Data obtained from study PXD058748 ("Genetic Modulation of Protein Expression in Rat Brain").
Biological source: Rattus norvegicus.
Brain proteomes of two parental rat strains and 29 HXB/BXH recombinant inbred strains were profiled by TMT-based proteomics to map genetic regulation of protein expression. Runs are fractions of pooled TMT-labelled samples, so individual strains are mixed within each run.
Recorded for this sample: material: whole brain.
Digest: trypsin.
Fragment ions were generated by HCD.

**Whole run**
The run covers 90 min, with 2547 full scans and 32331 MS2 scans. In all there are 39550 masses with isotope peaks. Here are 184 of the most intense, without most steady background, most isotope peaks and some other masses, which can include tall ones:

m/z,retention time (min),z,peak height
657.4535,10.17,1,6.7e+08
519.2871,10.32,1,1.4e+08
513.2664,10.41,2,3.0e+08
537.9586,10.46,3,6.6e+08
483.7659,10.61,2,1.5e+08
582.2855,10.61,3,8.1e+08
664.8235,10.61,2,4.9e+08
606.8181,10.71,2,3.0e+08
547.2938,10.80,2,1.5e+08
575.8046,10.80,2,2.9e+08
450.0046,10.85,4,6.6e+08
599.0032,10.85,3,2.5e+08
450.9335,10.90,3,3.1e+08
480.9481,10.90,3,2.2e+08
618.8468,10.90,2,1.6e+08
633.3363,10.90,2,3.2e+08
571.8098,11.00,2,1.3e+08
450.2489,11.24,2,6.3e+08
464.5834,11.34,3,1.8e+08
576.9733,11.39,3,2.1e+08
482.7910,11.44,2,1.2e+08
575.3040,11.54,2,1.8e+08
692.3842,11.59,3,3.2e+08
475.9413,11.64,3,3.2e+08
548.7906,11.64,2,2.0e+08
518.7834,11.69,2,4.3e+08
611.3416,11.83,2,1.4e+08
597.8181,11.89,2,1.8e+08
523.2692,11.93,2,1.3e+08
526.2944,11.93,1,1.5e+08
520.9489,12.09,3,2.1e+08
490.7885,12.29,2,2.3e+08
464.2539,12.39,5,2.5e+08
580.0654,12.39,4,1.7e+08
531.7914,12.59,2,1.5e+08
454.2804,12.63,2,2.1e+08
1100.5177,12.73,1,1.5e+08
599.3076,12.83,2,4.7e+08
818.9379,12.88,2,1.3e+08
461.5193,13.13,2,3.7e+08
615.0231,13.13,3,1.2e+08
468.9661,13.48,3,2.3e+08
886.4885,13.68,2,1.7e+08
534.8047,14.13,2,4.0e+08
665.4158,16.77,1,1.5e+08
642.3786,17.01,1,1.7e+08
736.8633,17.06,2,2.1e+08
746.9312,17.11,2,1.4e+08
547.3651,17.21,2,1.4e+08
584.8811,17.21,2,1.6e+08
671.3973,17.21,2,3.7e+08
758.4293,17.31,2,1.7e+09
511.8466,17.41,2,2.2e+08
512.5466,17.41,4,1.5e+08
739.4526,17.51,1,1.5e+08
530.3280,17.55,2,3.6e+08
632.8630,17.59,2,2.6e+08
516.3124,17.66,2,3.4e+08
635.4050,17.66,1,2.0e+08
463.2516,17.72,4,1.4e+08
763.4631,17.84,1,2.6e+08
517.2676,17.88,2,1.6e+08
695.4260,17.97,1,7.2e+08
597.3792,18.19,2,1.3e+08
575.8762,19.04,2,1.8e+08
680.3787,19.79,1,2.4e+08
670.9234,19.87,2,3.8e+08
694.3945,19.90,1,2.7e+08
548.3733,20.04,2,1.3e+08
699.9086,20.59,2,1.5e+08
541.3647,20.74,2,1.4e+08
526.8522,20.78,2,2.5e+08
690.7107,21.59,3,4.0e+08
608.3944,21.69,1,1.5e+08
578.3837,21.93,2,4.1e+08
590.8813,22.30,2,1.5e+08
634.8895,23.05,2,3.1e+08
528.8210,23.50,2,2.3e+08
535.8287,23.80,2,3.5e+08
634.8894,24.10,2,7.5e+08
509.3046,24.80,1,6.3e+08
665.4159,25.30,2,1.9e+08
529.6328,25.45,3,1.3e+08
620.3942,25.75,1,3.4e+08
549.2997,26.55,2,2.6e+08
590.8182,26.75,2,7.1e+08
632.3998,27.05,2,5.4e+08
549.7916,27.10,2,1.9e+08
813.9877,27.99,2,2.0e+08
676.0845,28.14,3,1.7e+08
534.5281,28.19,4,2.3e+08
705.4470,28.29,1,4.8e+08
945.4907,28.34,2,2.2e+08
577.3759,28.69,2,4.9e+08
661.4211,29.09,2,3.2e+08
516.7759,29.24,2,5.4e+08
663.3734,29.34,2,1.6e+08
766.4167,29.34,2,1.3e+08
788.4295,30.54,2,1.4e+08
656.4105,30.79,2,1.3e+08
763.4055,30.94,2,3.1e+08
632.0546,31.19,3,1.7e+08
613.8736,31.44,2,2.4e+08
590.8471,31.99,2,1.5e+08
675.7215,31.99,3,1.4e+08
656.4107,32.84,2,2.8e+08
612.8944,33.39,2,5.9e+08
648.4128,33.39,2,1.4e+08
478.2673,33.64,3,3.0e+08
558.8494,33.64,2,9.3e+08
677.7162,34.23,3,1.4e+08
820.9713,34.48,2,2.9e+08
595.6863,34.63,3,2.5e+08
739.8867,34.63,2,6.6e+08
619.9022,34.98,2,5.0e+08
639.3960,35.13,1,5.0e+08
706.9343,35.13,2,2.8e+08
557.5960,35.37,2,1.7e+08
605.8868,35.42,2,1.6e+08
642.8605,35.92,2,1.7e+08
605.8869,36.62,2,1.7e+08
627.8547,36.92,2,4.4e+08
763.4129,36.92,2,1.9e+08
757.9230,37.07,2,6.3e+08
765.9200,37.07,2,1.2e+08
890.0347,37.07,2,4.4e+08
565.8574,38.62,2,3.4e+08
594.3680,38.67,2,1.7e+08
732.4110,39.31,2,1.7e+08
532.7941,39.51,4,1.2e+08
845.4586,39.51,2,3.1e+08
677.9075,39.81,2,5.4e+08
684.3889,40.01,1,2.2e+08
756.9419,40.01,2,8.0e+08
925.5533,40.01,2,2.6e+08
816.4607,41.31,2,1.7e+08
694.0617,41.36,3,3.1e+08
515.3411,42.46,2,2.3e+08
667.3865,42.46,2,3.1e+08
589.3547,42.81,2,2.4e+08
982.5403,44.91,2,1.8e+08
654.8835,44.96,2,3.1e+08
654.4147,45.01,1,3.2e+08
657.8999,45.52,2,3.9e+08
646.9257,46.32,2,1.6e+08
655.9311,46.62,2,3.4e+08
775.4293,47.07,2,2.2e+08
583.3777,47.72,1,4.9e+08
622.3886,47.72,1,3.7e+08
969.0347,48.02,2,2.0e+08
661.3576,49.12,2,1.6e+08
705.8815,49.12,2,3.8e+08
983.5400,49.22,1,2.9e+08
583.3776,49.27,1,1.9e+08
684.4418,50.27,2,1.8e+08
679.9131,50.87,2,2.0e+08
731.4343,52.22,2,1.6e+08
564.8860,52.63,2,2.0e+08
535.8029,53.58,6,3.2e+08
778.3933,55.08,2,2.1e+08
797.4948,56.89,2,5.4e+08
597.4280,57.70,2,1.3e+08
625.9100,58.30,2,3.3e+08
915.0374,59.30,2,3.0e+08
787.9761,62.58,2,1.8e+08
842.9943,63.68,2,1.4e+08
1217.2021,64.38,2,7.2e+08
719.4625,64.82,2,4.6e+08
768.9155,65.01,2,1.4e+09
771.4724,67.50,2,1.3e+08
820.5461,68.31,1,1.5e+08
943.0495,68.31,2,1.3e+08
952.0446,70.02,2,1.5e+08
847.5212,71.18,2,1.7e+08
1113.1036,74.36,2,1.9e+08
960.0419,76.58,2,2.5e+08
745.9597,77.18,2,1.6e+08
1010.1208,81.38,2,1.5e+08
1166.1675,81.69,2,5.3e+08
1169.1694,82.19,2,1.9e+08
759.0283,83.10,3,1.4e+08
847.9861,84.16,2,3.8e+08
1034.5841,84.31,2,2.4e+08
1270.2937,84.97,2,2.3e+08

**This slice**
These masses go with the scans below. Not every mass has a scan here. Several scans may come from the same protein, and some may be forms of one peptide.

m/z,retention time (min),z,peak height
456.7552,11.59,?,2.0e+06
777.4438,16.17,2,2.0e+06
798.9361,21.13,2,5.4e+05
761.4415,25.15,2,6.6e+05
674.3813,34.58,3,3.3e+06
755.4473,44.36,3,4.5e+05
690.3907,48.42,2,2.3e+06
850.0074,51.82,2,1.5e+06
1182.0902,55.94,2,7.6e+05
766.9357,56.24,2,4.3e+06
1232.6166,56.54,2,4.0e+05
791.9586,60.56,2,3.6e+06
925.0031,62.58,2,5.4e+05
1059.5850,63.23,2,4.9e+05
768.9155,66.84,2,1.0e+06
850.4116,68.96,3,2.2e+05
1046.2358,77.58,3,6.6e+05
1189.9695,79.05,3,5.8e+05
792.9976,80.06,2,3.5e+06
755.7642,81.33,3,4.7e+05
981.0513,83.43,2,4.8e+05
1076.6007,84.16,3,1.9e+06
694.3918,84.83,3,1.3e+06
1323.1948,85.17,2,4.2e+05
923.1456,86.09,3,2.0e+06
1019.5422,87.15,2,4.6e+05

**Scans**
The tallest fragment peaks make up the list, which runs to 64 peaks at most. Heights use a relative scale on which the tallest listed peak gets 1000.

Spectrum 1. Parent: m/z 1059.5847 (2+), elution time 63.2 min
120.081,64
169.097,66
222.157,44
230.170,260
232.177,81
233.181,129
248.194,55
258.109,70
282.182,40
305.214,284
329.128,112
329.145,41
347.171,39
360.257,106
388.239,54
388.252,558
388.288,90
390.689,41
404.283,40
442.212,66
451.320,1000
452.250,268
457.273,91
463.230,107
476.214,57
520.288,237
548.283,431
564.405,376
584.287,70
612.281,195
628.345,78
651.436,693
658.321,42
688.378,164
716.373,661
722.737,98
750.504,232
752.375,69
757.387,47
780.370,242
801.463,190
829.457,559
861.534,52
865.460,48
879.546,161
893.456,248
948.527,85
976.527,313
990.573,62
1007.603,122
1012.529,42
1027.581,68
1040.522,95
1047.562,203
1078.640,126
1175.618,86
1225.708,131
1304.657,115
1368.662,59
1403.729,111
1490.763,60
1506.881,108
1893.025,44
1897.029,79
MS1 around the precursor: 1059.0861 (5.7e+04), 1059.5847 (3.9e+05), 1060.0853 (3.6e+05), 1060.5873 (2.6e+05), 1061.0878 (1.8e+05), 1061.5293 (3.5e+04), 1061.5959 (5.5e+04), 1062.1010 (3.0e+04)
Fragment assignments: F immonium 120.08 | internal PA 169.10 | internal QE 258.11 | internal PAI 282.18 | intact tag 305.21 | internal C(+57.02)PA 329.13 | internal AQE 329.15 | internal FAQ 347.17 | internal C(+57.02)PAI 442.21 | y(1) 451.32 | b(1) 452.25 | internal FAQE 476.21 | b(2)-CH4SO 548.28 | y(2) 564.41 | a(2) 584.29 | b(2) 612.28 | internal PAIFAQ 628.35 | y(3) 651.44 | b(4)-CH4SO 716.37 | y(4) 750.50 | a(4) 752.38 | b(4) 780.37 | b(5)-CH4SO 829.46 | y(5)-H2O 861.53 | a(5) 865.46 | y(5) 879.55 | b(5) 893.46 | b(6)-CH4SO 976.53 | y(6)-NH3 990.57 | y(6) 1007.60 | a(6) 1012.53 | prec-CH4SO²⁺ 1027.58 | b(6) 1040.52 | b(7)-CH4SO 1047.56 | y(7) 1078.64 | b(8)-CH4SO 1175.62 | y(8) 1225.71 | b(9)-CH4SO 1304.66 | b(9) 1368.66 | b(10)-CH4SO 1403.73 | b(11)-CH4SO 1490.76 | y(11) 1506.88
Candidate peptides:
1) (+304.21)-M(+15.99)C(+57.02)PAIFAQEVSLK(+304.21) (prob. 99%)
Source protein: Phosphatidylinositol-specific phospholipase C, X domain containing 3 (Plcxd3, D4A1H2)

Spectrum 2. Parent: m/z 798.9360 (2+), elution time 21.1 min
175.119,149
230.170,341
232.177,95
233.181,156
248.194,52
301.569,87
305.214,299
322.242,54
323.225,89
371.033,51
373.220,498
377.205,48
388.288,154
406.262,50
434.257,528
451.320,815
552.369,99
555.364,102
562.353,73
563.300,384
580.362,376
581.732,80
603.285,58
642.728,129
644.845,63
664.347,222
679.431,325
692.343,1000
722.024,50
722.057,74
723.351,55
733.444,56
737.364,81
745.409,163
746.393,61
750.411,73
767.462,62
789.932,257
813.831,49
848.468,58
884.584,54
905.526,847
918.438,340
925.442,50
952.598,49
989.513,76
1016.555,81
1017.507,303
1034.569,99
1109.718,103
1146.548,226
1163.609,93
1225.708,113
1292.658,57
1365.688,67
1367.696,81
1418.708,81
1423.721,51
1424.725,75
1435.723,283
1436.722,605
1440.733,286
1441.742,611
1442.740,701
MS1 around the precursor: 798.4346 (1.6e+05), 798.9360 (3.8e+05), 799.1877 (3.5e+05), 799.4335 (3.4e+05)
Fragment assignments: intact tag 305.21 | a(1) 406.26 | b(1) 434.26 | y(1) 451.32 | y(2)-H2O 562.35 | b(2) 563.30 | y(2) 580.36 | a(3) 664.35 | y(3) 679.43 | b(3) 692.34 | prec-H2O²⁺ 789.93 | y(5) 905.53 | b(5) 918.44 | a(6) 989.51 | y(6)-H2O 1016.56 | b(6) 1017.51 | y(6) 1034.57 | b(7) 1146.55 | y(7) 1163.61
Candidate peptides:
1) (+304.21)-EEEPEVEK(+304.21) (prob. 99%)
Source protein: Neurofilament medium polypeptide (Nefm, P12839)

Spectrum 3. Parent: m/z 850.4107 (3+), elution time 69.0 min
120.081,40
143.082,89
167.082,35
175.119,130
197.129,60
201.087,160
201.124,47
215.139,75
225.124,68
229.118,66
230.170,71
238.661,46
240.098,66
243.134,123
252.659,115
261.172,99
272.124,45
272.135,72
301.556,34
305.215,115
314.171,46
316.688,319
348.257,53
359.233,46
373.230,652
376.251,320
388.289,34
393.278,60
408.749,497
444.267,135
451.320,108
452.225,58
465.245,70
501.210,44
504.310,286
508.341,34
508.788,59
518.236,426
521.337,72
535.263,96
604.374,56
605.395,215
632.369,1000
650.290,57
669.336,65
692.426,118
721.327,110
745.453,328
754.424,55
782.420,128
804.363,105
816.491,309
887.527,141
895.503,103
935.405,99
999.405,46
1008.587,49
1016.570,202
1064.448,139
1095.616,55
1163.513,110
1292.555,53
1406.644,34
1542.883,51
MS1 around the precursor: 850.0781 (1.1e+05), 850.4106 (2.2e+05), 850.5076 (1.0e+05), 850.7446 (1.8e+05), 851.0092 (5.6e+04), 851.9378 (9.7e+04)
Fragment assignments: y(1) 175.12 | internal AAE 272.12 | y(2)-NH3 272.14 | intact tag 305.22 | internal AEL 314.17 | a(1) 348.26 | b(1) 376.25 | y(3) 452.23 | b(2) 504.31 | a(3) 604.37 | b(3) 632.37 | b(4) 745.45 | b(5) 816.49 | b(6) 887.53 | y(8)-CH4SO 999.41 | b(7) 1016.57
Candidate peptides:
1) (+304.21)-AQQLAAELEVEM(+15.99)M(+15.99)ADMYNR (prob. 40%)
2) (+304.21)-AQQLAAELEVEM(+15.99)MADM(+15.99)YNR (prob. 25%)
3) (+304.21)-AQQLAAELEVEMM(+15.99)ADM(+15.99)YNR (prob. 20%)
Same sequence; the site is what is uncertain.
Source protein: Mitochondrial import inner membrane translocase subunit Tim10 (Timm10, P62074)

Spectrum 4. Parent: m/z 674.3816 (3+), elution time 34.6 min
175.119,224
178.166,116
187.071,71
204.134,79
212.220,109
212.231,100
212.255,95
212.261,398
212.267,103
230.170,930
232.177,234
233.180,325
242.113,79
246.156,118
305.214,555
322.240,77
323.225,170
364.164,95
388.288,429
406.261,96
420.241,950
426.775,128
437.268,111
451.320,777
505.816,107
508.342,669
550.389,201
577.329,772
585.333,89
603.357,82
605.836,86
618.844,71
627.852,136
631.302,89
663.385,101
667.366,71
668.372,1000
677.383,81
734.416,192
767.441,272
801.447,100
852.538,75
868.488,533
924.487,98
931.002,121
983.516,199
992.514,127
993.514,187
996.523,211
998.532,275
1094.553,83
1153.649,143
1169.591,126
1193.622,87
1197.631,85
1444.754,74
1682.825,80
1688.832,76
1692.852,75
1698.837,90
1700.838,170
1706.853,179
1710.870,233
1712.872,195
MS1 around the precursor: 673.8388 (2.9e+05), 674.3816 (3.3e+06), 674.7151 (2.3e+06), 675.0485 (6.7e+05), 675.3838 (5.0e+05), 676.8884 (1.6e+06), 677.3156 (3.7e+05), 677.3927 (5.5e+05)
Fragment assignments: intact tag 305.21 | b(1) 420.24 | b(2)²⁺ 426.78 | y(1) 451.32 | y(2) 508.34 | b(4)²⁺ 577.33 | b(5)-H2O²⁺ 618.84 | b(5)²⁺ 627.85 | y(3) 668.37 | b(6)²⁺ 677.38 | internal K(+304.21)WD 734.42 | y(4) 767.44 | y(8)²⁺ 801.45 | b(2) 852.54 | y(5) 868.49 | y(6) 983.52 | b(4) 1153.65 | y(7) 1169.59
Candidate peptides:
1) (+304.21)-DK(+304.21)WDTVC(+57.02)GK(+304.21) (prob. 99%)
Source protein: Microtubule-actin cross-linking factor 1 (Macf1, D3ZHV2)

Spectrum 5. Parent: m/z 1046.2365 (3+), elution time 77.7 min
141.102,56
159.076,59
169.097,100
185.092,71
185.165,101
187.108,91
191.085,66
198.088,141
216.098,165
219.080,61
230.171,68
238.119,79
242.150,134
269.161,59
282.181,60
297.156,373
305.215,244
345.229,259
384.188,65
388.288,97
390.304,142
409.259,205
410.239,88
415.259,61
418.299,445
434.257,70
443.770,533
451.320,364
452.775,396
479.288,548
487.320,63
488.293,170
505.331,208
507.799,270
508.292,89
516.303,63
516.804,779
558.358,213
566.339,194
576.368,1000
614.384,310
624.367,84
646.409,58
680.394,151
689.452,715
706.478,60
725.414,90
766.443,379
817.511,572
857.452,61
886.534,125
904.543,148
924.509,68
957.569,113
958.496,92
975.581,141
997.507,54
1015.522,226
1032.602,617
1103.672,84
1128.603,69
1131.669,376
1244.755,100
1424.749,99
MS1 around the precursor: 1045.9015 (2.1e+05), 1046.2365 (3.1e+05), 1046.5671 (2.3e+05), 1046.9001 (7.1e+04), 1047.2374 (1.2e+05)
Fragment assignments: internal PA-CO 141.10 | internal SA 159.08 | internal PA 169.10 | internal SP 185.09 | internal VS 187.11 | internal SM-CO 191.09 | internal QS-H2O 198.09 | internal QS 216.10 | internal SM 219.08 | internal LQ 242.15 | internal PAQ 297.16 | intact tag 305.22 | internal SPAQ 384.19 | a(1) 390.30 | internal PAQL 410.24 | b(1) 418.30 | y(1) 451.32 | b(2)-H2O 487.32 | b(2) 505.33 | b(3)-H2O 558.36 | b(3) 576.37 | y(2) 614.38 | b(4) 689.45 | b(5) 817.51 | y(4)-CH4SO 857.45 | b(6)-H2O 886.53 | b(6) 904.54 | b(7)-H2O 957.57 | y(5)-CH4SO 958.50 | b(7) 975.58 | y(6)-CH4SO 1015.52 | b(8) 1032.60 | a(9) 1103.67 | y(7)-CH4SO 1128.60 | b(9) 1131.67 | b(10) 1244.76 | y(10)-CH4SO 1424.75
Candidate peptides:
1) (+304.21)-ISALQSAGVIVSMSPAQLGTC(+57.02)M(+15.99)YK(+304.21) (prob. 65%)
2) (+304.21)-ISALQSAGVIVSM(+15.99)SPAQLGTC(+57.02)MYK(+304.21) (prob. 25%)
Same sequence; the site is what is uncertain.
Source protein: Succinate--CoA ligase [ADP/GDP-forming] subunit alpha, mitochondrial (Suclg1, P13086)

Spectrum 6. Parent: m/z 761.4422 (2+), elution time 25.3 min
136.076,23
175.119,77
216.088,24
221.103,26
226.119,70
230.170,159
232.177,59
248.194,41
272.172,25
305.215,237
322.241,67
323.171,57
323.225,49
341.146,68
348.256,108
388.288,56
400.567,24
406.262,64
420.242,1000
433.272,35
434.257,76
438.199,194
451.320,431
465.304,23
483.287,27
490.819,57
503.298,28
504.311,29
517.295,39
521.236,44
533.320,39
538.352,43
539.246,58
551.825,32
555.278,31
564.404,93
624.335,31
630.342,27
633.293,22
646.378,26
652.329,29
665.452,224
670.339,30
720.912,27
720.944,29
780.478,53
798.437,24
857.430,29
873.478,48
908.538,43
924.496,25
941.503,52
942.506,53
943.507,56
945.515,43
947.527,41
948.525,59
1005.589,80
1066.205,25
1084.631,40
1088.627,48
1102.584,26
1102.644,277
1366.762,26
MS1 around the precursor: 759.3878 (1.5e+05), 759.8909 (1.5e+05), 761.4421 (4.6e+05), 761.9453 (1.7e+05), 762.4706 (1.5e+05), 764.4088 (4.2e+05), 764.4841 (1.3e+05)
Fragment assignments: internal PQ 226.12 | intact tag 305.22 | internal PPQ 323.17 | internal PQD 341.15 | b(1) 420.24 | internal PPQD 438.20 | y(1) 451.32 | y(6)²⁺ 503.30 | b(2) 517.30 | internal PPQDT 539.25 | y(7)²⁺ 551.83 | internal PQDTL 555.28 | y(2) 564.40 | internal PPQDTL 652.33 | y(3) 665.45 | y(4) 780.48 | b(5) 857.43 | y(5) 908.54 | y(6) 1005.59 | y(7)-H2O 1084.63 | y(7) 1102.64
Candidate peptides:
1) (+304.21)-DPPQDTLK(+304.21) (prob. 99%)
Source protein: Molybdopterin synthase catalytic subunit (Mocs2, Q6AY59)

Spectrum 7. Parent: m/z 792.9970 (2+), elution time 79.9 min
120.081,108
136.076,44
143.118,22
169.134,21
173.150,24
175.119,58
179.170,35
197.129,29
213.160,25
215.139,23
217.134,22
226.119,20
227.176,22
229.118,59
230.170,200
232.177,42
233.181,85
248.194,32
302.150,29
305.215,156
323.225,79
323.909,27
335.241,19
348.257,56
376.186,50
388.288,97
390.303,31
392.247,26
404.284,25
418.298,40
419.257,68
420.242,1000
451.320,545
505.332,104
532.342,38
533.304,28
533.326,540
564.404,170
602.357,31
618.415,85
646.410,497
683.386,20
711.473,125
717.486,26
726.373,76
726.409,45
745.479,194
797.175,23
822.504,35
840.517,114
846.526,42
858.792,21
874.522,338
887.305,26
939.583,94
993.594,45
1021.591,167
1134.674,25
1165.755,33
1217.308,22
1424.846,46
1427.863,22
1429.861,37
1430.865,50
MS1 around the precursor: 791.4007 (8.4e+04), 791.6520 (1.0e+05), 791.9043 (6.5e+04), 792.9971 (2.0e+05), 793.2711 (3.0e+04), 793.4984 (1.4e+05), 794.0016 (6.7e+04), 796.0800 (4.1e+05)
Fragment assignments: F immonium 120.08 | internal IV 213.16 | internal II 227.18 | internal VE 229.12 | intact tag 305.22 | internal VEF 376.19 | a(1) 392.25 | b(1) 420.24 | y(1) 451.32 | a(2) 505.33 | b(2) 533.33 | y(2) 564.40 | a(3) 618.42 | b(3) 646.41 | y(3) 711.47 | a(4) 717.49 | b(4) 745.48 | y(4)-H2O 822.50 | y(4) 840.52 | a(5) 846.53 | b(5) 874.52 | y(5) 939.58 | a(6) 993.59 | b(6) 1021.59 | b(7) 1134.67 | y(7) 1165.76
Candidate peptides:
1) (+304.21)-DIIVEFIK(+304.21) (prob. 99%)
Source protein: Pre-mRNA-splicing factor 38B (Prpf38a, D3ZGL5)

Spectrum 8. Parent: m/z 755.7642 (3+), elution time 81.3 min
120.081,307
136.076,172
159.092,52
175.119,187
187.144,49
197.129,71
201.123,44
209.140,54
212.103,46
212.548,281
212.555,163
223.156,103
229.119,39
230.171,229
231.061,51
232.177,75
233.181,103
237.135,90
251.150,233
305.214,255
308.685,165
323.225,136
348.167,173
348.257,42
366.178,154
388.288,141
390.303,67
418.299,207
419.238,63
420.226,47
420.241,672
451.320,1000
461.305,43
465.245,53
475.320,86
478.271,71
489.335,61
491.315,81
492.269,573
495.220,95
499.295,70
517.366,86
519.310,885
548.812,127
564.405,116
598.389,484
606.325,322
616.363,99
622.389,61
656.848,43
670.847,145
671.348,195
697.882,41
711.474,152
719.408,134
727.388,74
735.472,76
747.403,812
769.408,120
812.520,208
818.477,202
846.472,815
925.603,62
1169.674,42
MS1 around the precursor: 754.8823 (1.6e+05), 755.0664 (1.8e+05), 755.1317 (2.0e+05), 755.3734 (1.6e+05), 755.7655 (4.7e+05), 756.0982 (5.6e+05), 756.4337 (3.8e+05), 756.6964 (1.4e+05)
Fragment assignments: F immonium 120.08 | internal VP 197.13 | internal LD-CO 201.12 | internal VH-CO 209.14 | internal HL-CO 223.16 | internal LD 229.12 | internal VH 237.14 | internal HL 251.15 | intact tag 305.21 | internal HLD 366.18 | b(1) 420.24 | y(1) 451.32 | internal VHLD 465.25 | a(2) 491.32 | b(6)²⁺ 492.27 | internal HLDE 495.22 | b(2) 519.31 | b(7)²⁺ 548.81 | y(2) 598.39 | b(8)²⁺ 606.33 | b(3) 616.36 | b(9)²⁺ 670.85 | b(9)²⁺ iso1 671.35 | y(3) 711.47 | a(4) 719.41 | b(10)²⁺ 727.39 | b(4) 747.40 | y(4) 812.52 | a(5) 818.48 | b(5) 846.47 | y(5) 925.60 | y(7) 1169.67
Candidate peptides:
1) (+304.21)-DVPMVHLDEITLFK(+304.21) (prob. 99%)
Source protein: F-box and leucine-rich repeat protein 18 (Fbxl18, D3ZU50)

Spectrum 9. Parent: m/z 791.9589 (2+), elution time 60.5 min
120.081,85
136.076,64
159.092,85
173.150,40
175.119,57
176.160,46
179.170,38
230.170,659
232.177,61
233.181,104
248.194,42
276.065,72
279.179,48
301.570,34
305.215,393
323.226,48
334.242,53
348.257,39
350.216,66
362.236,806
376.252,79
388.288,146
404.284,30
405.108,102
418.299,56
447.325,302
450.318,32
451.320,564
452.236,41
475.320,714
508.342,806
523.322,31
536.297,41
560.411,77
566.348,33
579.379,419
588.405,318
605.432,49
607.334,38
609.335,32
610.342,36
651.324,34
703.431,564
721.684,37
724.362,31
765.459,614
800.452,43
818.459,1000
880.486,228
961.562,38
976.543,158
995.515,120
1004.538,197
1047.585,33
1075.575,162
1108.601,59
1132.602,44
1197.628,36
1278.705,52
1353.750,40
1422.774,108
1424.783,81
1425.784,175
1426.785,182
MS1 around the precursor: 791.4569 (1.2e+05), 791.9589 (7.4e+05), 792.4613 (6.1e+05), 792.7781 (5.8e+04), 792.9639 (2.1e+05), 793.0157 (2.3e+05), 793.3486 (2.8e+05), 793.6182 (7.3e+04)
Fragment assignments: W immonium 159.09 | intact tag 305.22 | a(1) 334.24 | b(1) 362.24 | a(2) 447.33 | y(1) 451.32 | b(2) 475.32 | y(2) 508.34 | a(3) 560.41 | y(3) 579.38 | b(3) 588.41 | b(4) 703.43 | y(4) 765.46 | b(5)-H2O 800.45 | b(5) 818.46 | y(5) 880.49 | a(6) 976.54 | y(6) 995.52 | b(6) 1004.54 | a(7) 1047.59 | b(7) 1075.58 | y(7) 1108.60 | b(8) 1132.60
Candidate peptides:
1) (+304.21)-GLLDDWAGK(+304.21) (prob. 99%)
Source protein: Microtubule-actin cross-linking factor 1 (Macf1, D3ZHV2)

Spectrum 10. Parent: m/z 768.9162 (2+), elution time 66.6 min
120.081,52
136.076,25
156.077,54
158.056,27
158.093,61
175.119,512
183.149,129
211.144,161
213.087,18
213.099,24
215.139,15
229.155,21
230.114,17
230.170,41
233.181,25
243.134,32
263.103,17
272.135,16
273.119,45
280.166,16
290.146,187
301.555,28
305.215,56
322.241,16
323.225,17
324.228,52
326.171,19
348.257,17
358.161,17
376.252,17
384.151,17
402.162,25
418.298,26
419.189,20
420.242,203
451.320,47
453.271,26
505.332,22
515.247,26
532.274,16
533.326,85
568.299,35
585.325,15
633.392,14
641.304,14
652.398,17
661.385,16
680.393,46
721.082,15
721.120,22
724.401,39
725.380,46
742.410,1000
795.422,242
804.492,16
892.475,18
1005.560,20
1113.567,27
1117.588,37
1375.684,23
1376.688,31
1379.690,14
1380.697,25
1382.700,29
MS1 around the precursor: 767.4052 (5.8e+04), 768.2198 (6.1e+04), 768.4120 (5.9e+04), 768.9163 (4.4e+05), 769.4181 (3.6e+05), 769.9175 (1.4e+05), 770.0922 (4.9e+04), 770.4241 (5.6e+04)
Fragment assignments: F immonium 120.08 | y(1)-NH3 158.09 | y(1) 175.12 | internal PI-CO 183.15 | internal PI 211.14 | internal DP 213.09 | internal IE-CO 215.14 | internal IE 243.13 | internal FD 263.10 | y(2)-H2O 272.14 | y(2)-NH3 273.12 | y(2) 290.15 | intact tag 305.22 | internal PII 324.23 | internal DPI 326.17 | internal IED 358.16 | y(3)-NH3 402.16 | y(3) 419.19 | b(1) 420.24 | internal PIIE 453.27 | a(2) 505.33 | y(4)-NH3 515.25 | y(4) 532.27 | b(2) 533.33 | internal PIIED 568.30 | a(3) 652.40 | b(3) 680.39 | y(6)-H2O 724.40 | y(6)-NH3 725.38 | y(6) 742.41 | b(4) 795.42 | b(5) 892.48 | b(6) 1005.56 | y(9) 1117.59
Candidate peptides:
1) (+304.21)-DLFDPIIEDR (prob. 99%)
Source protein: Creatine kinase B-type (Ckb, P07335)

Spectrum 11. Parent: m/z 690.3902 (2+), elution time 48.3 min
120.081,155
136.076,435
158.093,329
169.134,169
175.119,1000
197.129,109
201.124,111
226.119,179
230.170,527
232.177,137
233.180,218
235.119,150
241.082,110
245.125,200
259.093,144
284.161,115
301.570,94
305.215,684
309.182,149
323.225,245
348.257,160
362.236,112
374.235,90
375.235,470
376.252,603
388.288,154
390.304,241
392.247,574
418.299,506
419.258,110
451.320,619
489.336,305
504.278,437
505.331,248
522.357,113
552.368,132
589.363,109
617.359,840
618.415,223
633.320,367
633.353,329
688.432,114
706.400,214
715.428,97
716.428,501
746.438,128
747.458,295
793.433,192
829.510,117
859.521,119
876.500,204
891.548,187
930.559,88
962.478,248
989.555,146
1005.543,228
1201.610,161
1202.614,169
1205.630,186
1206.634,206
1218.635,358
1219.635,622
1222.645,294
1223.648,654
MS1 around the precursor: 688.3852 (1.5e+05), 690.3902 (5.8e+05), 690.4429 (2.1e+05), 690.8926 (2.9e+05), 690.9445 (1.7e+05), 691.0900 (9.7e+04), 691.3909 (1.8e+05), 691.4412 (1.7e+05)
Fragment assignments: y(1)-NH3 158.09 | y(1) 175.12 | y(2)-NH3 245.13 | intact tag 305.22 | y(3) 375.24 | a(1) 390.30 | b(1) 418.30 | y(4) 504.28 | b(2) 505.33 | b(3) 618.42 | y(5) 633.32 | b(4) 747.46 | b(5) 876.50 | y(8) 962.48 | b(6) 1005.54
Candidate peptides:
1) (+304.21)-LSLEEELSR (prob. 99%)
Source protein: Leucine rich repeat containing 45 (Lrrc45, A0A0G2K878)
Likely co-fragmented peptide: (+304.21)-SPQVLYSPVSPLSPHR/3 at m/z 690.06, with b(3) 617.36 | y(6) 706.40 | b(4) 716.43 | y(7) 793.43 | b(5) 829.51 | y(9) 989.56

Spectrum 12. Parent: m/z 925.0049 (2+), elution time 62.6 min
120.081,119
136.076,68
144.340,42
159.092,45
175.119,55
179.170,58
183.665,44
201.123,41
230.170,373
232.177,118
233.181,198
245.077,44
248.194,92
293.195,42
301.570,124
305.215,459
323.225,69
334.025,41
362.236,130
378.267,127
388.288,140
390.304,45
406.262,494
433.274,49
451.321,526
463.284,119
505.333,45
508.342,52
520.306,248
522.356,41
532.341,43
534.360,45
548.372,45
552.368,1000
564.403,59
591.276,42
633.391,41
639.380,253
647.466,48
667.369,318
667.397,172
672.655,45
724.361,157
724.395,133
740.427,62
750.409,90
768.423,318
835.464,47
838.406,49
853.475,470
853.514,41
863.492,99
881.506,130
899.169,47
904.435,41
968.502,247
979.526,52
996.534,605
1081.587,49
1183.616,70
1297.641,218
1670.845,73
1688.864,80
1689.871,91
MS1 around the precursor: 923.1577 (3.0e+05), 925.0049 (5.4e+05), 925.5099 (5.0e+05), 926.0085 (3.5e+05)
Fragment assignments: F immonium 120.08 | W immonium 159.09 | intact tag 305.22 | a(1) 378.27 | b(1) 406.26 | y(1) 451.32 | b(2) 463.28 | b(3) 520.31 | y(2)-H2O 534.36 | y(2) 552.37 | a(4) 639.38 | b(4) 667.37 | y(3) 667.40 | a(5) 740.43 | b(5)-H2O 750.41 | b(5) 768.42 | y(4)-H2O 835.46 | y(4) 853.48 | a(6) 853.51 | b(6)-H2O 863.49 | b(6) 881.51 | y(5) 968.50 | b(7) 996.53 | y(6) 1081.59 | b(9) 1297.64
Candidate peptides:
1) (+304.21)-TGGFTLDWDTK(+304.21) (prob. 99%)
Source protein: FAD-dependent oxidoreductase domain-containing protein 1 (Foxred1, A6JYJ8)

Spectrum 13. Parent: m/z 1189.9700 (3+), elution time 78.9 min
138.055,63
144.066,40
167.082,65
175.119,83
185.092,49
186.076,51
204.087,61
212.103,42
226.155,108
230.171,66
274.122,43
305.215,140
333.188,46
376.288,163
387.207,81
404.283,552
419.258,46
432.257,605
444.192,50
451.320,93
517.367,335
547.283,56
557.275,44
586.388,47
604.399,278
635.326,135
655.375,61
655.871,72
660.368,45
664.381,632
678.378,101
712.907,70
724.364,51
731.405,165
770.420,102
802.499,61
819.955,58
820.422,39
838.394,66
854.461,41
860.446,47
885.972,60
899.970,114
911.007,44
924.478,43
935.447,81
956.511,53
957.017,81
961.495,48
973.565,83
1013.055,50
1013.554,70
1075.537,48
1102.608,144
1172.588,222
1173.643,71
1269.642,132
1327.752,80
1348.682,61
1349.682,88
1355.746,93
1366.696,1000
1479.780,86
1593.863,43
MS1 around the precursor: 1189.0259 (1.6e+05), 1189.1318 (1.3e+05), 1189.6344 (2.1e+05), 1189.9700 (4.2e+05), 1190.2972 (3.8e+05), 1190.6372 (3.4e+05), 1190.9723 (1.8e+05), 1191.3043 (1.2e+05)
Fragment assignments: internal SP-H2O 167.08 | y(1) 175.12 | internal SP 185.09 | internal PN 212.10 | internal C(+57.02)L 274.12 | intact tag 305.22 | y(3) 333.19 | a(1) 376.29 | internal C(+57.02)LL 387.21 | b(1) 404.28 | y(4) 432.26 | internal PSVC(+57.02) 444.19 | b(2) 517.37 | y(5) 547.28 | internal PSVC(+57.02)L 557.28 | b(3)-H2O 586.39 | b(3) 604.40 | y(12)²⁺ 635.33 | y(6) 660.37 | y(7) 731.41 | b(5) 802.50 | y(8) 860.45 | y(9) 961.50 | b(7) 973.57 | y(10) 1075.54 | b(8) 1102.61 | y(11) 1172.59 | b(9) 1173.64 | y(12) 1269.64 | y(13)-H2O 1348.68 | y(13)-NH3 1349.68 | b(11)-CH4SO 1355.75 | y(13) 1366.70 | y(14) 1479.78
Candidate peptides:
1) (+304.21)-VISPTGNEAM(+15.99)VPSVC(+57.02)LLIPPPNTEAIDVASR (prob. 90%)
Source protein: Microtubule-actin cross-linking factor 1 (Macf1, D3ZHV2)

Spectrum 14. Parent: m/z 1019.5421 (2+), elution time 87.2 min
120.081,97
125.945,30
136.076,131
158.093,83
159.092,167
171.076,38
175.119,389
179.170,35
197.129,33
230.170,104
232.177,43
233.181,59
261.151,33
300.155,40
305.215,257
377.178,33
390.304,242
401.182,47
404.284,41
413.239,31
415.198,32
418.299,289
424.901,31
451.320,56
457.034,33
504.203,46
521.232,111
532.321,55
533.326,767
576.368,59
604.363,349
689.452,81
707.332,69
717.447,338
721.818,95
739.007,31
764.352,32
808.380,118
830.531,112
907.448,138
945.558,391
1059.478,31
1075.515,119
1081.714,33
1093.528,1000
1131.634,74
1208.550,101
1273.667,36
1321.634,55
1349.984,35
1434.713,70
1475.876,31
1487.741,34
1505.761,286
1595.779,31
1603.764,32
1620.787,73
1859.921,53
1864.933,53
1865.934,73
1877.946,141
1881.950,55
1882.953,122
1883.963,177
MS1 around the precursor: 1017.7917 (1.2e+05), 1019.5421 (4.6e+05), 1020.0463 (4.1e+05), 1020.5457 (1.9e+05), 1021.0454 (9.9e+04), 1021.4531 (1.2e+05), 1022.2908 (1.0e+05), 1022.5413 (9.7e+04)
Fragment assignments: y(1)-NH3 158.09 | W immonium 159.09 | y(1) 175.12 | internal DAL 300.16 | intact tag 305.22 | y(3) 377.18 | a(1) 390.30 | internal DWV 401.18 | internal DALL 413.24 | internal LDW 415.20 | b(1) 418.30 | y(5)-NH3 504.20 | y(5) 521.23 | b(2) 533.33 | a(3) 576.37 | b(3) 604.36 | a(4) 689.45 | y(7) 707.33 | b(4) 717.45 | y(8) 808.38 | b(5) 830.53 | y(9) 907.45 | b(6) 945.56 | y(10)-H2O 1075.52 | y(10) 1093.53 | b(7) 1131.63 | y(11) 1208.55 | y(12) 1321.63 | y(13) 1434.71 | y(14)-H2O 1487.74 | y(14) 1505.76 | y(15)-NH3 1603.76 | y(15) 1620.79
Candidate peptides:
1) (+304.21)-IDALLDWVTSVGSSDR (prob. 99%)
Source protein: Microtubule-actin cross-linking factor 1 (Macf1, D3ZHV2)

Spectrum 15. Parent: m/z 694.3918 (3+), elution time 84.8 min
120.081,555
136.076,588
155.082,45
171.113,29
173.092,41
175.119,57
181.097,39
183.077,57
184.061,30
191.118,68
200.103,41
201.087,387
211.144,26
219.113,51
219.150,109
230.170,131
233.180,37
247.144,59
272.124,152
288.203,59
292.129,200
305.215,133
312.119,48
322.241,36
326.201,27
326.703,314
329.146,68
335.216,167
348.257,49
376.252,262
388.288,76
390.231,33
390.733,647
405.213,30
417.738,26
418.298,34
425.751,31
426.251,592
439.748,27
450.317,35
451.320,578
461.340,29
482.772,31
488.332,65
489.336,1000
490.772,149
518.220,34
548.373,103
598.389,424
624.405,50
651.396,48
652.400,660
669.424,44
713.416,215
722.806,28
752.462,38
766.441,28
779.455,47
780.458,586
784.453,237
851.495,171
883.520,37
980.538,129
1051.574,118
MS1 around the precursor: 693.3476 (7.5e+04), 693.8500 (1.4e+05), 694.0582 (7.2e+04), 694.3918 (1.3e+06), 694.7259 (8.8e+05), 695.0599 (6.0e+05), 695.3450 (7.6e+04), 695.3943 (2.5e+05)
Fragment assignments: F immonium 120.08 | Y immonium 136.08 | internal VA 171.11 | internal AE-CO 173.09 | internal AE-H2O 183.08 | internal AF-CO 191.12 | internal QA 200.10 | internal AE 201.09 | internal AF 219.11 | internal FV-CO 219.15 | internal FV 247.14 | internal AEA 272.12 | internal YQ 292.13 | intact tag 305.22 | internal QAE 329.15 | a(1) 348.26 | b(1) 376.25 | internal LYQ 405.21 | y(1) 451.32 | a(2) 461.34 | b(2) 489.34 | y(2) 598.39 | a(3) 624.41 | b(3) 652.40 | y(3) 713.42 | a(4) 752.46 | y(4)-H2O 766.44 | b(4) 780.46 | y(4) 784.45 | b(5) 851.50 | y(5) 883.52 | b(6) 980.54 | b(7) 1051.57
Candidate peptides:
1) (+304.21)-ALYQAEAFVADFK(+304.21) (prob. 99%)
Source protein: Serine protease inhibitor A3K (Serpina3k, P05545)

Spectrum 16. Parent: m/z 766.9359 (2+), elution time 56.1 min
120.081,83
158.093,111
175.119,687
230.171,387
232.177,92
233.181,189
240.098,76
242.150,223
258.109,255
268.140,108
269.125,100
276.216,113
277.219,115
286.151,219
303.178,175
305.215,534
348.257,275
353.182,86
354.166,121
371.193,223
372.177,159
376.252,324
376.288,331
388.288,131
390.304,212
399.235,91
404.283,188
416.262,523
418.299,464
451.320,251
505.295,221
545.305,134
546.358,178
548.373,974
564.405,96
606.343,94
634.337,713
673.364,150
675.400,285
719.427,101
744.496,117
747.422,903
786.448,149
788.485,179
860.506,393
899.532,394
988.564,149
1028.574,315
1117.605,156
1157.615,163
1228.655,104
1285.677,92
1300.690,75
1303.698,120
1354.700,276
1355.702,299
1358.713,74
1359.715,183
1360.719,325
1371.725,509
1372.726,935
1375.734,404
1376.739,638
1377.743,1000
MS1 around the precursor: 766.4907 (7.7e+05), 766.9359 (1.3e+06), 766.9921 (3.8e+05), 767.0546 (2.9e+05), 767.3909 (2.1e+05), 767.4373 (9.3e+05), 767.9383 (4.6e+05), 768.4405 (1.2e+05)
Fragment assignments: y(1)-NH3 158.09 | y(1) 175.12 | y(2)-NH3 286.15 | y(2) 303.18 | intact tag 305.22 | a(1) 348.26 | internal IQE-H2O 353.18 | internal EEL-H2O 354.17 | internal IQE 371.19 | internal EEL 372.18 | b(1) 376.25 | y(3)-NH3 399.24 | y(3) 416.26 | b(2) 505.30 | y(4) 545.31 | a(3) 606.34 | b(3) 634.34 | y(5) 673.36 | a(4) 719.43 | b(4) 747.42 | y(6) 786.45 | b(5) 860.51 | y(7) 899.53 | b(6) 988.56 | y(8) 1028.57 | b(7) 1117.61 | y(9) 1157.62
Candidate peptides:
1) (+304.21)-AEELIQEIQR (prob. 99%)
Source protein: Rab GTPase-binding effector protein 2 (Rabep2, Q62835)

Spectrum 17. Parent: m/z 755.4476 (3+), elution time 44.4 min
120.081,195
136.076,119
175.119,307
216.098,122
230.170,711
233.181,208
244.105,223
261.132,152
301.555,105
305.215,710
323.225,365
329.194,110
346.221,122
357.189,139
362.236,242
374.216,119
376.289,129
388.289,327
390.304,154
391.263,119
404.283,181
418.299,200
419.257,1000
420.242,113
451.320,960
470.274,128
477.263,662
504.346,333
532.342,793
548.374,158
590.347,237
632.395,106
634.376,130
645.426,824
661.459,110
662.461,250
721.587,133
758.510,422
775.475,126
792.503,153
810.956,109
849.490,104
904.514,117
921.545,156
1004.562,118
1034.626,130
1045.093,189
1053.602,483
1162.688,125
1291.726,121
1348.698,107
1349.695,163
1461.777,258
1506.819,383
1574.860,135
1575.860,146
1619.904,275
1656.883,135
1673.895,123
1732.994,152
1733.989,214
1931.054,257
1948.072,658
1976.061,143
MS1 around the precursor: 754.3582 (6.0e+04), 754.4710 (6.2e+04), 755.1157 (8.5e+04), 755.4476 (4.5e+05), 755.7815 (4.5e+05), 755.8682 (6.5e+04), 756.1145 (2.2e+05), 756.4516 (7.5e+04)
Fragment assignments: intact tag 305.22 | a(1) 391.26 | b(1) 419.26 | y(1) 451.32 | a(2) 504.35 | b(2) 532.34 | b(3) 645.43 | b(4) 758.51 | y(4)-NH3 775.48 | y(4) 792.50 | y(5)-NH3 904.51 | y(5) 921.55 | y(6) 1034.63 | y(7) 1162.69 | y(8) 1291.73 | y(10) 1506.82 | y(11) 1619.90 | y(12) 1732.99 | y(12) iso1 1733.99
Candidate peptides:
1) (+304.21)-NILLTNEQLENARK(+304.21) (prob. 99%)
Source protein: Sideroflexin-1 (Sfxn1, Q63965)

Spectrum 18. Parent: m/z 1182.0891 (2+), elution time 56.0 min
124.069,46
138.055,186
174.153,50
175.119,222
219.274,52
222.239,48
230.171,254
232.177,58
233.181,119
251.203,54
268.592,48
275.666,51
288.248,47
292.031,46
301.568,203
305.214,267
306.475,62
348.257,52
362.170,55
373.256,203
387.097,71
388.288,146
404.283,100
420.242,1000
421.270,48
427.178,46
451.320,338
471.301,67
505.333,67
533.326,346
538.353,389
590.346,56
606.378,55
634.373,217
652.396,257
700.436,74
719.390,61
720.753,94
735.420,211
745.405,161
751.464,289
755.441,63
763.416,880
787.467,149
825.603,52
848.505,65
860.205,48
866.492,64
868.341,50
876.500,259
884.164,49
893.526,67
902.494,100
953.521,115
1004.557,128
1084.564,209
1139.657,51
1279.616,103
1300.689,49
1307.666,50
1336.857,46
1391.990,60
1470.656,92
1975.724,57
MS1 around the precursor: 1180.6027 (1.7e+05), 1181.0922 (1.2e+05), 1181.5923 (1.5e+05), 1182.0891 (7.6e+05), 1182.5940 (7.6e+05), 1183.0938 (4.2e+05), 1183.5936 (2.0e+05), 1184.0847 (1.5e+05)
Fragment assignments: intact tag 305.21 | b(1) 420.24 | y(1) 451.32 | a(2) 505.33 | b(2) 533.33 | y(2) 538.35 | a(3) 606.38 | b(3) 634.37 | y(3) 652.40 | a(4) 735.42 | b(4)-H2O 745.41 | y(4) 751.46 | b(4) 763.42 | a(5) 848.51 | y(5) 866.49 | b(5) 876.50 | y(6) 953.52 | b(6) 1004.56 | y(7) 1084.56 | b(8) 1279.62 | y(10)-NH3 1470.66
Candidate peptides:
1) (+304.21)-DLTEIQC(+57.02)DMSDVNSK(+304.21) (prob. 99%)
Source protein: Microtubule-actin cross-linking factor 1 (Macf1, D3ZHV2)

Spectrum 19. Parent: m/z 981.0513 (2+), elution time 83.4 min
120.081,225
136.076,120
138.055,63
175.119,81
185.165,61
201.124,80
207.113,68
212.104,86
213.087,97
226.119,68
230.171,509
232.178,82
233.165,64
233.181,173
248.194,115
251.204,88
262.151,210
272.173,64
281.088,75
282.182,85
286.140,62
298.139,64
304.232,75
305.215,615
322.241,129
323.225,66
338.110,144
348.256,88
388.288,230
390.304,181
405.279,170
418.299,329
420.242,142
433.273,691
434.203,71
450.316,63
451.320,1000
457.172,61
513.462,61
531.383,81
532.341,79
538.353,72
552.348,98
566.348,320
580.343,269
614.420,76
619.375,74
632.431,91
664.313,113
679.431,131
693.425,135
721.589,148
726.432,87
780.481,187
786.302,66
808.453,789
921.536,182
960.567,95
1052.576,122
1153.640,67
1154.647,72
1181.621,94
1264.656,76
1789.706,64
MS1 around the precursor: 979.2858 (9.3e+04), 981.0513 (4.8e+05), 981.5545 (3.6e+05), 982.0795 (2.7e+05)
Fragment assignments: F immonium 120.08 | intact tag 305.22 | a(1) 405.28 | b(1) 433.27 | y(1) 451.32 | a(2) 552.35 | y(2) 566.35 | b(2) 580.34 | y(3) 679.43 | b(3) 693.43 | y(4) 780.48 | b(4) 808.45 | b(5) 921.54 | b(6) 1052.58 | y(7) 1153.64 | y(7) iso1 1154.65 | b(7) 1181.62 | b(8)-H2O 1264.66
Candidate peptides:
1) (+304.21)-QFLDLMETIDK(+304.21) (prob. 99%)
Source protein: Leucine rich repeat containing 45 (Lrrc45, A0A0G2K878)

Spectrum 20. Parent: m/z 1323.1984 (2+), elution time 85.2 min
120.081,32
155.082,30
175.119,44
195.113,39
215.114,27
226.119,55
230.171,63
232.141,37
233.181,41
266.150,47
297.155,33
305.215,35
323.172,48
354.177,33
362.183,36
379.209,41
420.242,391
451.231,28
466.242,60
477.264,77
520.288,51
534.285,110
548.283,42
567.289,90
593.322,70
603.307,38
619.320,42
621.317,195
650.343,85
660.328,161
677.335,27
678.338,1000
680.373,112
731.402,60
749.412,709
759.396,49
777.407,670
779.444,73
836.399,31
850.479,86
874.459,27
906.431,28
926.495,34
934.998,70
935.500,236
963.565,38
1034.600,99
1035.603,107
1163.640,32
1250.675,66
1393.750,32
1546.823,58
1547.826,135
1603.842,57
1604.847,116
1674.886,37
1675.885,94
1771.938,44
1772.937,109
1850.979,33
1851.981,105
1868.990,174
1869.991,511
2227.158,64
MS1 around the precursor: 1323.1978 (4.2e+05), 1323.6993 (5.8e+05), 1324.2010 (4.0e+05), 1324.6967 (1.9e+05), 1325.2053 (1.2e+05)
Fragment assignments: F immonium 120.08 | internal GP 155.08 | y(1) 175.12 | internal PP 195.11 | y(2)-NH3 215.11 | internal PAG 226.12 | y(2) 232.14 | internal PPA 266.15 | internal PGAA 297.16 | intact tag 305.22 | internal PPAG 323.17 | y(3)-NH3 362.18 | y(3) 379.21 | b(1) 420.24 | internal PAGPGA 451.23 | y(4) 466.24 | b(2) 477.26 | b(3) 534.29 | y(5) 567.29 | a(4) 593.32 | b(4)-H2O 603.31 | b(4) 621.32 | a(5) 650.34 | b(5)-H2O 660.33 | b(5) 678.34 | y(6) 680.37 | a(6) 749.41 | b(6)-H2O 759.40 | b(6) 777.41 | y(7) 779.44 | y(8) 850.48 | b(7) 874.46 | y(20)²⁺ 935.00 | y(9) 963.57 | y(10) 1034.60 | y(10) iso1 1035.60 | y(11) 1163.64 | y(12) 1250.68 | y(16) 1546.82 | y(17) 1603.84 | y(18) 1674.89 | y(19) 1771.94 | y(20)-H2O 1850.98 | y(20) 1868.99
Candidate peptides:
1) (+304.21)-DGGSGVPPAGPGAASEALAVLTSFGR (prob. 99%)
Source protein: Extended synaptotagmin-1 (Esyt1, Q9Z1X1)

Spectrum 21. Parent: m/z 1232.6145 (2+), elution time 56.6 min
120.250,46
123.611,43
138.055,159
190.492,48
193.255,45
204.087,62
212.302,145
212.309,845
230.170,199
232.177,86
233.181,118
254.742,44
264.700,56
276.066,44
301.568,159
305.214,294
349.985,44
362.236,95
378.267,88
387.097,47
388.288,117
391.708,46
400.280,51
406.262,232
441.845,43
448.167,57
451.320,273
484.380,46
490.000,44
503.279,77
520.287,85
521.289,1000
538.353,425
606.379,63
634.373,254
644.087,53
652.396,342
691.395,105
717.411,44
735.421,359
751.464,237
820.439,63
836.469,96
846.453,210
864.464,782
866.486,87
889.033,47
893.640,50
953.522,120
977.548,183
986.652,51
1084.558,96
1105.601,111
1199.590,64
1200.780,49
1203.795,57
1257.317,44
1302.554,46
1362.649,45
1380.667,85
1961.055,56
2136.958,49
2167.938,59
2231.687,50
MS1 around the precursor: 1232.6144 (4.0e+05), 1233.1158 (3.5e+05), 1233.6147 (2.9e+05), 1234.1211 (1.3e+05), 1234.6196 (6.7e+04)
Against scan 18, the neutral mass is about 101.05 Da heavier. Recurring here: scan 18's y(1), y(2), y(3), y(4), y(5), y(6) and y(7). Moved by the same mass: that scan's b(1) to 521.29 (b(2) here), b(2) to 634.37 (b(3) here), b(3) to 735.42 (b(4) here), b(4) to 864.46 (b(5) here), b(5) to 977.55 (b(6) here).
Fragment assignments: internal C(+57.02)D 276.07 | intact tag 305.21 | a(1) 378.27 | b(1) 406.26 | y(1) 451.32 | b(2)-H2O 503.28 | b(2) 521.29 | y(2) 538.35 | a(3) 606.38 | b(3) 634.37 | y(3) 652.40 | b(4)-H2O 717.41 | b(4) 735.42 | y(4) 751.46 | a(5) 836.47 | b(5)-H2O 846.45 | b(5) 864.46 | y(5) 866.49 | y(6) 953.52 | b(6) 977.55 | y(7) 1084.56 | b(7) 1105.60 | y(8) 1199.59 | b(9)-H2O 1362.65 | b(9) 1380.67
Candidate peptides:
1) (+304.21)-TDLTEIQC(+57.02)DMSDVNSK(+304.21) (prob. 99%)
Source protein: a variant or close relative of Microtubule-actin cross-linking factor 1 (Macf1, D3ZHV2)

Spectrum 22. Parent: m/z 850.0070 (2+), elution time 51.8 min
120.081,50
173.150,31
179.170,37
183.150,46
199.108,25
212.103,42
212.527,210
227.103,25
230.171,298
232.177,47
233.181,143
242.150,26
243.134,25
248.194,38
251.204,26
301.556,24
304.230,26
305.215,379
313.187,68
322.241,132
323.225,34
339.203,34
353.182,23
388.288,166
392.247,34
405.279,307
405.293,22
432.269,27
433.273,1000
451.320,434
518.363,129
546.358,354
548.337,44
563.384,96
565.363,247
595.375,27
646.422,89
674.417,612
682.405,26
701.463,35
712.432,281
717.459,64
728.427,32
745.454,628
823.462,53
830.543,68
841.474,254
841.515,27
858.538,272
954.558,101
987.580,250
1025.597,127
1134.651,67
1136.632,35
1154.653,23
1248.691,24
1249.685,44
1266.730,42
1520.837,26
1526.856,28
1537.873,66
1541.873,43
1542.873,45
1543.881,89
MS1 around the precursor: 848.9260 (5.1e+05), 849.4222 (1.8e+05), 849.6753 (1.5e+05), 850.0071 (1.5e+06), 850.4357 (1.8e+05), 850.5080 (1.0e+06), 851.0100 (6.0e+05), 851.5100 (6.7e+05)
Fragment assignments: F immonium 120.08 | internal LQ 242.15 | internal IE 243.13 | intact tag 305.22 | internal LQA 313.19 | a(1) 405.28 | b(1) 433.27 | y(1) 451.32 | a(2) 518.36 | b(2) 546.36 | y(2)-NH3 548.34 | y(2) 565.36 | a(3) 646.42 | b(3) 674.42 | y(3) 712.43 | a(4) 717.46 | b(4)-NH3 728.43 | b(4) 745.45 | y(4)-H2O 823.46 | a(5) 830.54 | y(4) 841.47 | b(5)-NH3 841.52 | b(5) 858.54 | y(5) 954.56 | b(6) 987.58 | y(6) 1025.60 | b(7) 1134.65 | y(7)-NH3 1136.63 | b(8) 1248.69 | y(8) 1266.73
Candidate peptides:
1) (+304.21)-QLQAIEFNK(+304.21) (prob. 99%)
Source protein: Signal recognition particle subunit SRP72 (Srp72, A0A8I5ZUX3)

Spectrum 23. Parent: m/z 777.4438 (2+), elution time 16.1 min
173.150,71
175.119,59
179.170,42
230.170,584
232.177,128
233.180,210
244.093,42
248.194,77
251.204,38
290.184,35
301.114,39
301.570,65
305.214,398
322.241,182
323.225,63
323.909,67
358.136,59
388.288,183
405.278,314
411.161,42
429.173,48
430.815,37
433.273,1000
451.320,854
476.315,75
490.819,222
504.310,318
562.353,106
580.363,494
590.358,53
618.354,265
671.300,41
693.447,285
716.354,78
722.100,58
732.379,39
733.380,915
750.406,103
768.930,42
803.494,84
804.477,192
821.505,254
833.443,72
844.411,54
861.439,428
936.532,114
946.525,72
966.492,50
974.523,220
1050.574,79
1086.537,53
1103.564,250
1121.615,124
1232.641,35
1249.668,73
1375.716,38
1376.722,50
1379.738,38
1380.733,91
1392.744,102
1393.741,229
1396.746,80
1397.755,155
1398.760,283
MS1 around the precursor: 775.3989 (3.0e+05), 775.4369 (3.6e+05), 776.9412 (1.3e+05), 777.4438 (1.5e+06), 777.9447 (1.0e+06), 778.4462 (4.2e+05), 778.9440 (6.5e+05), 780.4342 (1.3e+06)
Fragment assignments: internal DQ 244.09 | internal AND 301.11 | intact tag 305.21 | internal NDQ 358.14 | a(1) 405.28 | internal ANDQ 429.17 | b(1) 433.27 | y(1) 451.32 | a(2) 476.32 | b(2) 504.31 | y(2)-H2O 562.35 | y(2) 580.36 | a(3) 590.36 | b(3) 618.35 | y(3) 693.45 | b(4)-NH3 716.35 | b(4) 733.38 | prec-NH3²⁺ 768.93 | y(4)-H2O 803.49 | y(4)-NH3 804.48 | y(4) 821.51 | a(5) 833.44 | b(5)-NH3 844.41 | b(5) 861.44 | y(5) 936.53 | a(6) 946.53 | b(6) 974.52 | y(6) 1050.57 | b(7)-NH3 1086.54 | b(7) 1103.56 | y(7) 1121.62
Candidate peptides:
1) (+304.21)-QANDQLEK(+304.21) (prob. 99%)
Source protein: Rab GTPase-binding effector protein 1 (Rabep1, O35550)

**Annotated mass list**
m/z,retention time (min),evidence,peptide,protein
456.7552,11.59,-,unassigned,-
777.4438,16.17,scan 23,(+304.21)-QANDQLEK(+304.21),Rabep1
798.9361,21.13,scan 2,(+304.21)-EEEPEVEK(+304.21),Nefm
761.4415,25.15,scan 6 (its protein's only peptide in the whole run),(+304.21)-DPPQDTLK(+304.21),Mocs2 (rests on one peptide)
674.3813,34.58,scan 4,(+304.21)-DK(+304.21)WDTVC(+57.02)GK(+304.21),Macf1
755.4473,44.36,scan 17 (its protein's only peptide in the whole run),(+304.21)-NILLTNEQLENARK(+304.21),Sfxn1 (rests on one peptide)
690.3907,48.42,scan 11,(+304.21)-LSLEEELSR,Lrrc45
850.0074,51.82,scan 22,(+304.21)-QLQAIEFNK(+304.21),Srp72
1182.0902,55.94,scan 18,(+304.21)-DLTEIQC(+57.02)DMSDVNSK(+304.21),Macf1
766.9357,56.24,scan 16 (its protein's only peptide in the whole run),(+304.21)-AEELIQEIQR,Rabep2 (rests on one peptide)
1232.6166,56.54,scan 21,(+304.21)-TDLTEIQC(+57.02)DMSDVNSK(+304.21),a variant or close relative of Macf1
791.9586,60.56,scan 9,(+304.21)-GLLDDWAGK(+304.21),Macf1
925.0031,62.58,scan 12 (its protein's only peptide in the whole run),(+304.21)-TGGFTLDWDTK(+304.21),Foxred1 (rests on one peptide)
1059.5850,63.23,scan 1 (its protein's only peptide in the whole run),(+304.21)-M(+15.99)C(+57.02)PAIFAQEVSLK(+304.21),Plcxd3 (rests on one peptide)
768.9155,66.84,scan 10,(+304.21)-DLFDPIIEDR,Ckb
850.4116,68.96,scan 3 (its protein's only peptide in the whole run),(+304.21)-AQQLAAELEVEM(+15.99)M(+15.99)ADMYNR (site uncertain),Timm10 (rests on one peptide)
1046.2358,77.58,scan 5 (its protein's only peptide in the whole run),(+304.21)-ISALQSAGVIVSMSPAQLGTC(+57.02)M(+15.99)YK(+304.21) (site uncertain),Suclg1 (rests on one peptide)
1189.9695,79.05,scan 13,(+304.21)-VISPTGNEAM(+15.99)VPSVC(+57.02)LLIPPPNTEAIDVASR,Macf1
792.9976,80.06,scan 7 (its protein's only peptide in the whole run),(+304.21)-DIIVEFIK(+304.21),Prpf38a (rests on one peptide)
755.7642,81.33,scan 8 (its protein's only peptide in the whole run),(+304.21)-DVPMVHLDEITLFK(+304.21),Fbxl18 (rests on one peptide)
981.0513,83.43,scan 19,(+304.21)-QFLDLMETIDK(+304.21),Lrrc45
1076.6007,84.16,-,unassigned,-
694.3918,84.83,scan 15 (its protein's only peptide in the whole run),(+304.21)-ALYQAEAFVADFK(+304.21),Serpina3k (rests on one peptide)
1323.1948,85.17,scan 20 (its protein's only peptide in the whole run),(+304.21)-DGGSGVPPAGPGAASEALAVLTSFGR,Esyt1 (rests on one peptide)
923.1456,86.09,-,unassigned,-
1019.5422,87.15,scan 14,(+304.21)-IDALLDWVTSVGSSDR,Macf1

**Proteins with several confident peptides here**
- Scans 4, 9, 13, 14, 18 and 21: 6 peptides of Microtubule-actin cross-linking factor 1 (Macf1, D3ZHV2) or of its close relatives.
- Scans 11 and 19: 2 peptides of Leucine rich repeat containing 45 (Lrrc45, A0A0G2K878). These scans cover residues 323-333 and 528-536 of its 735 residues.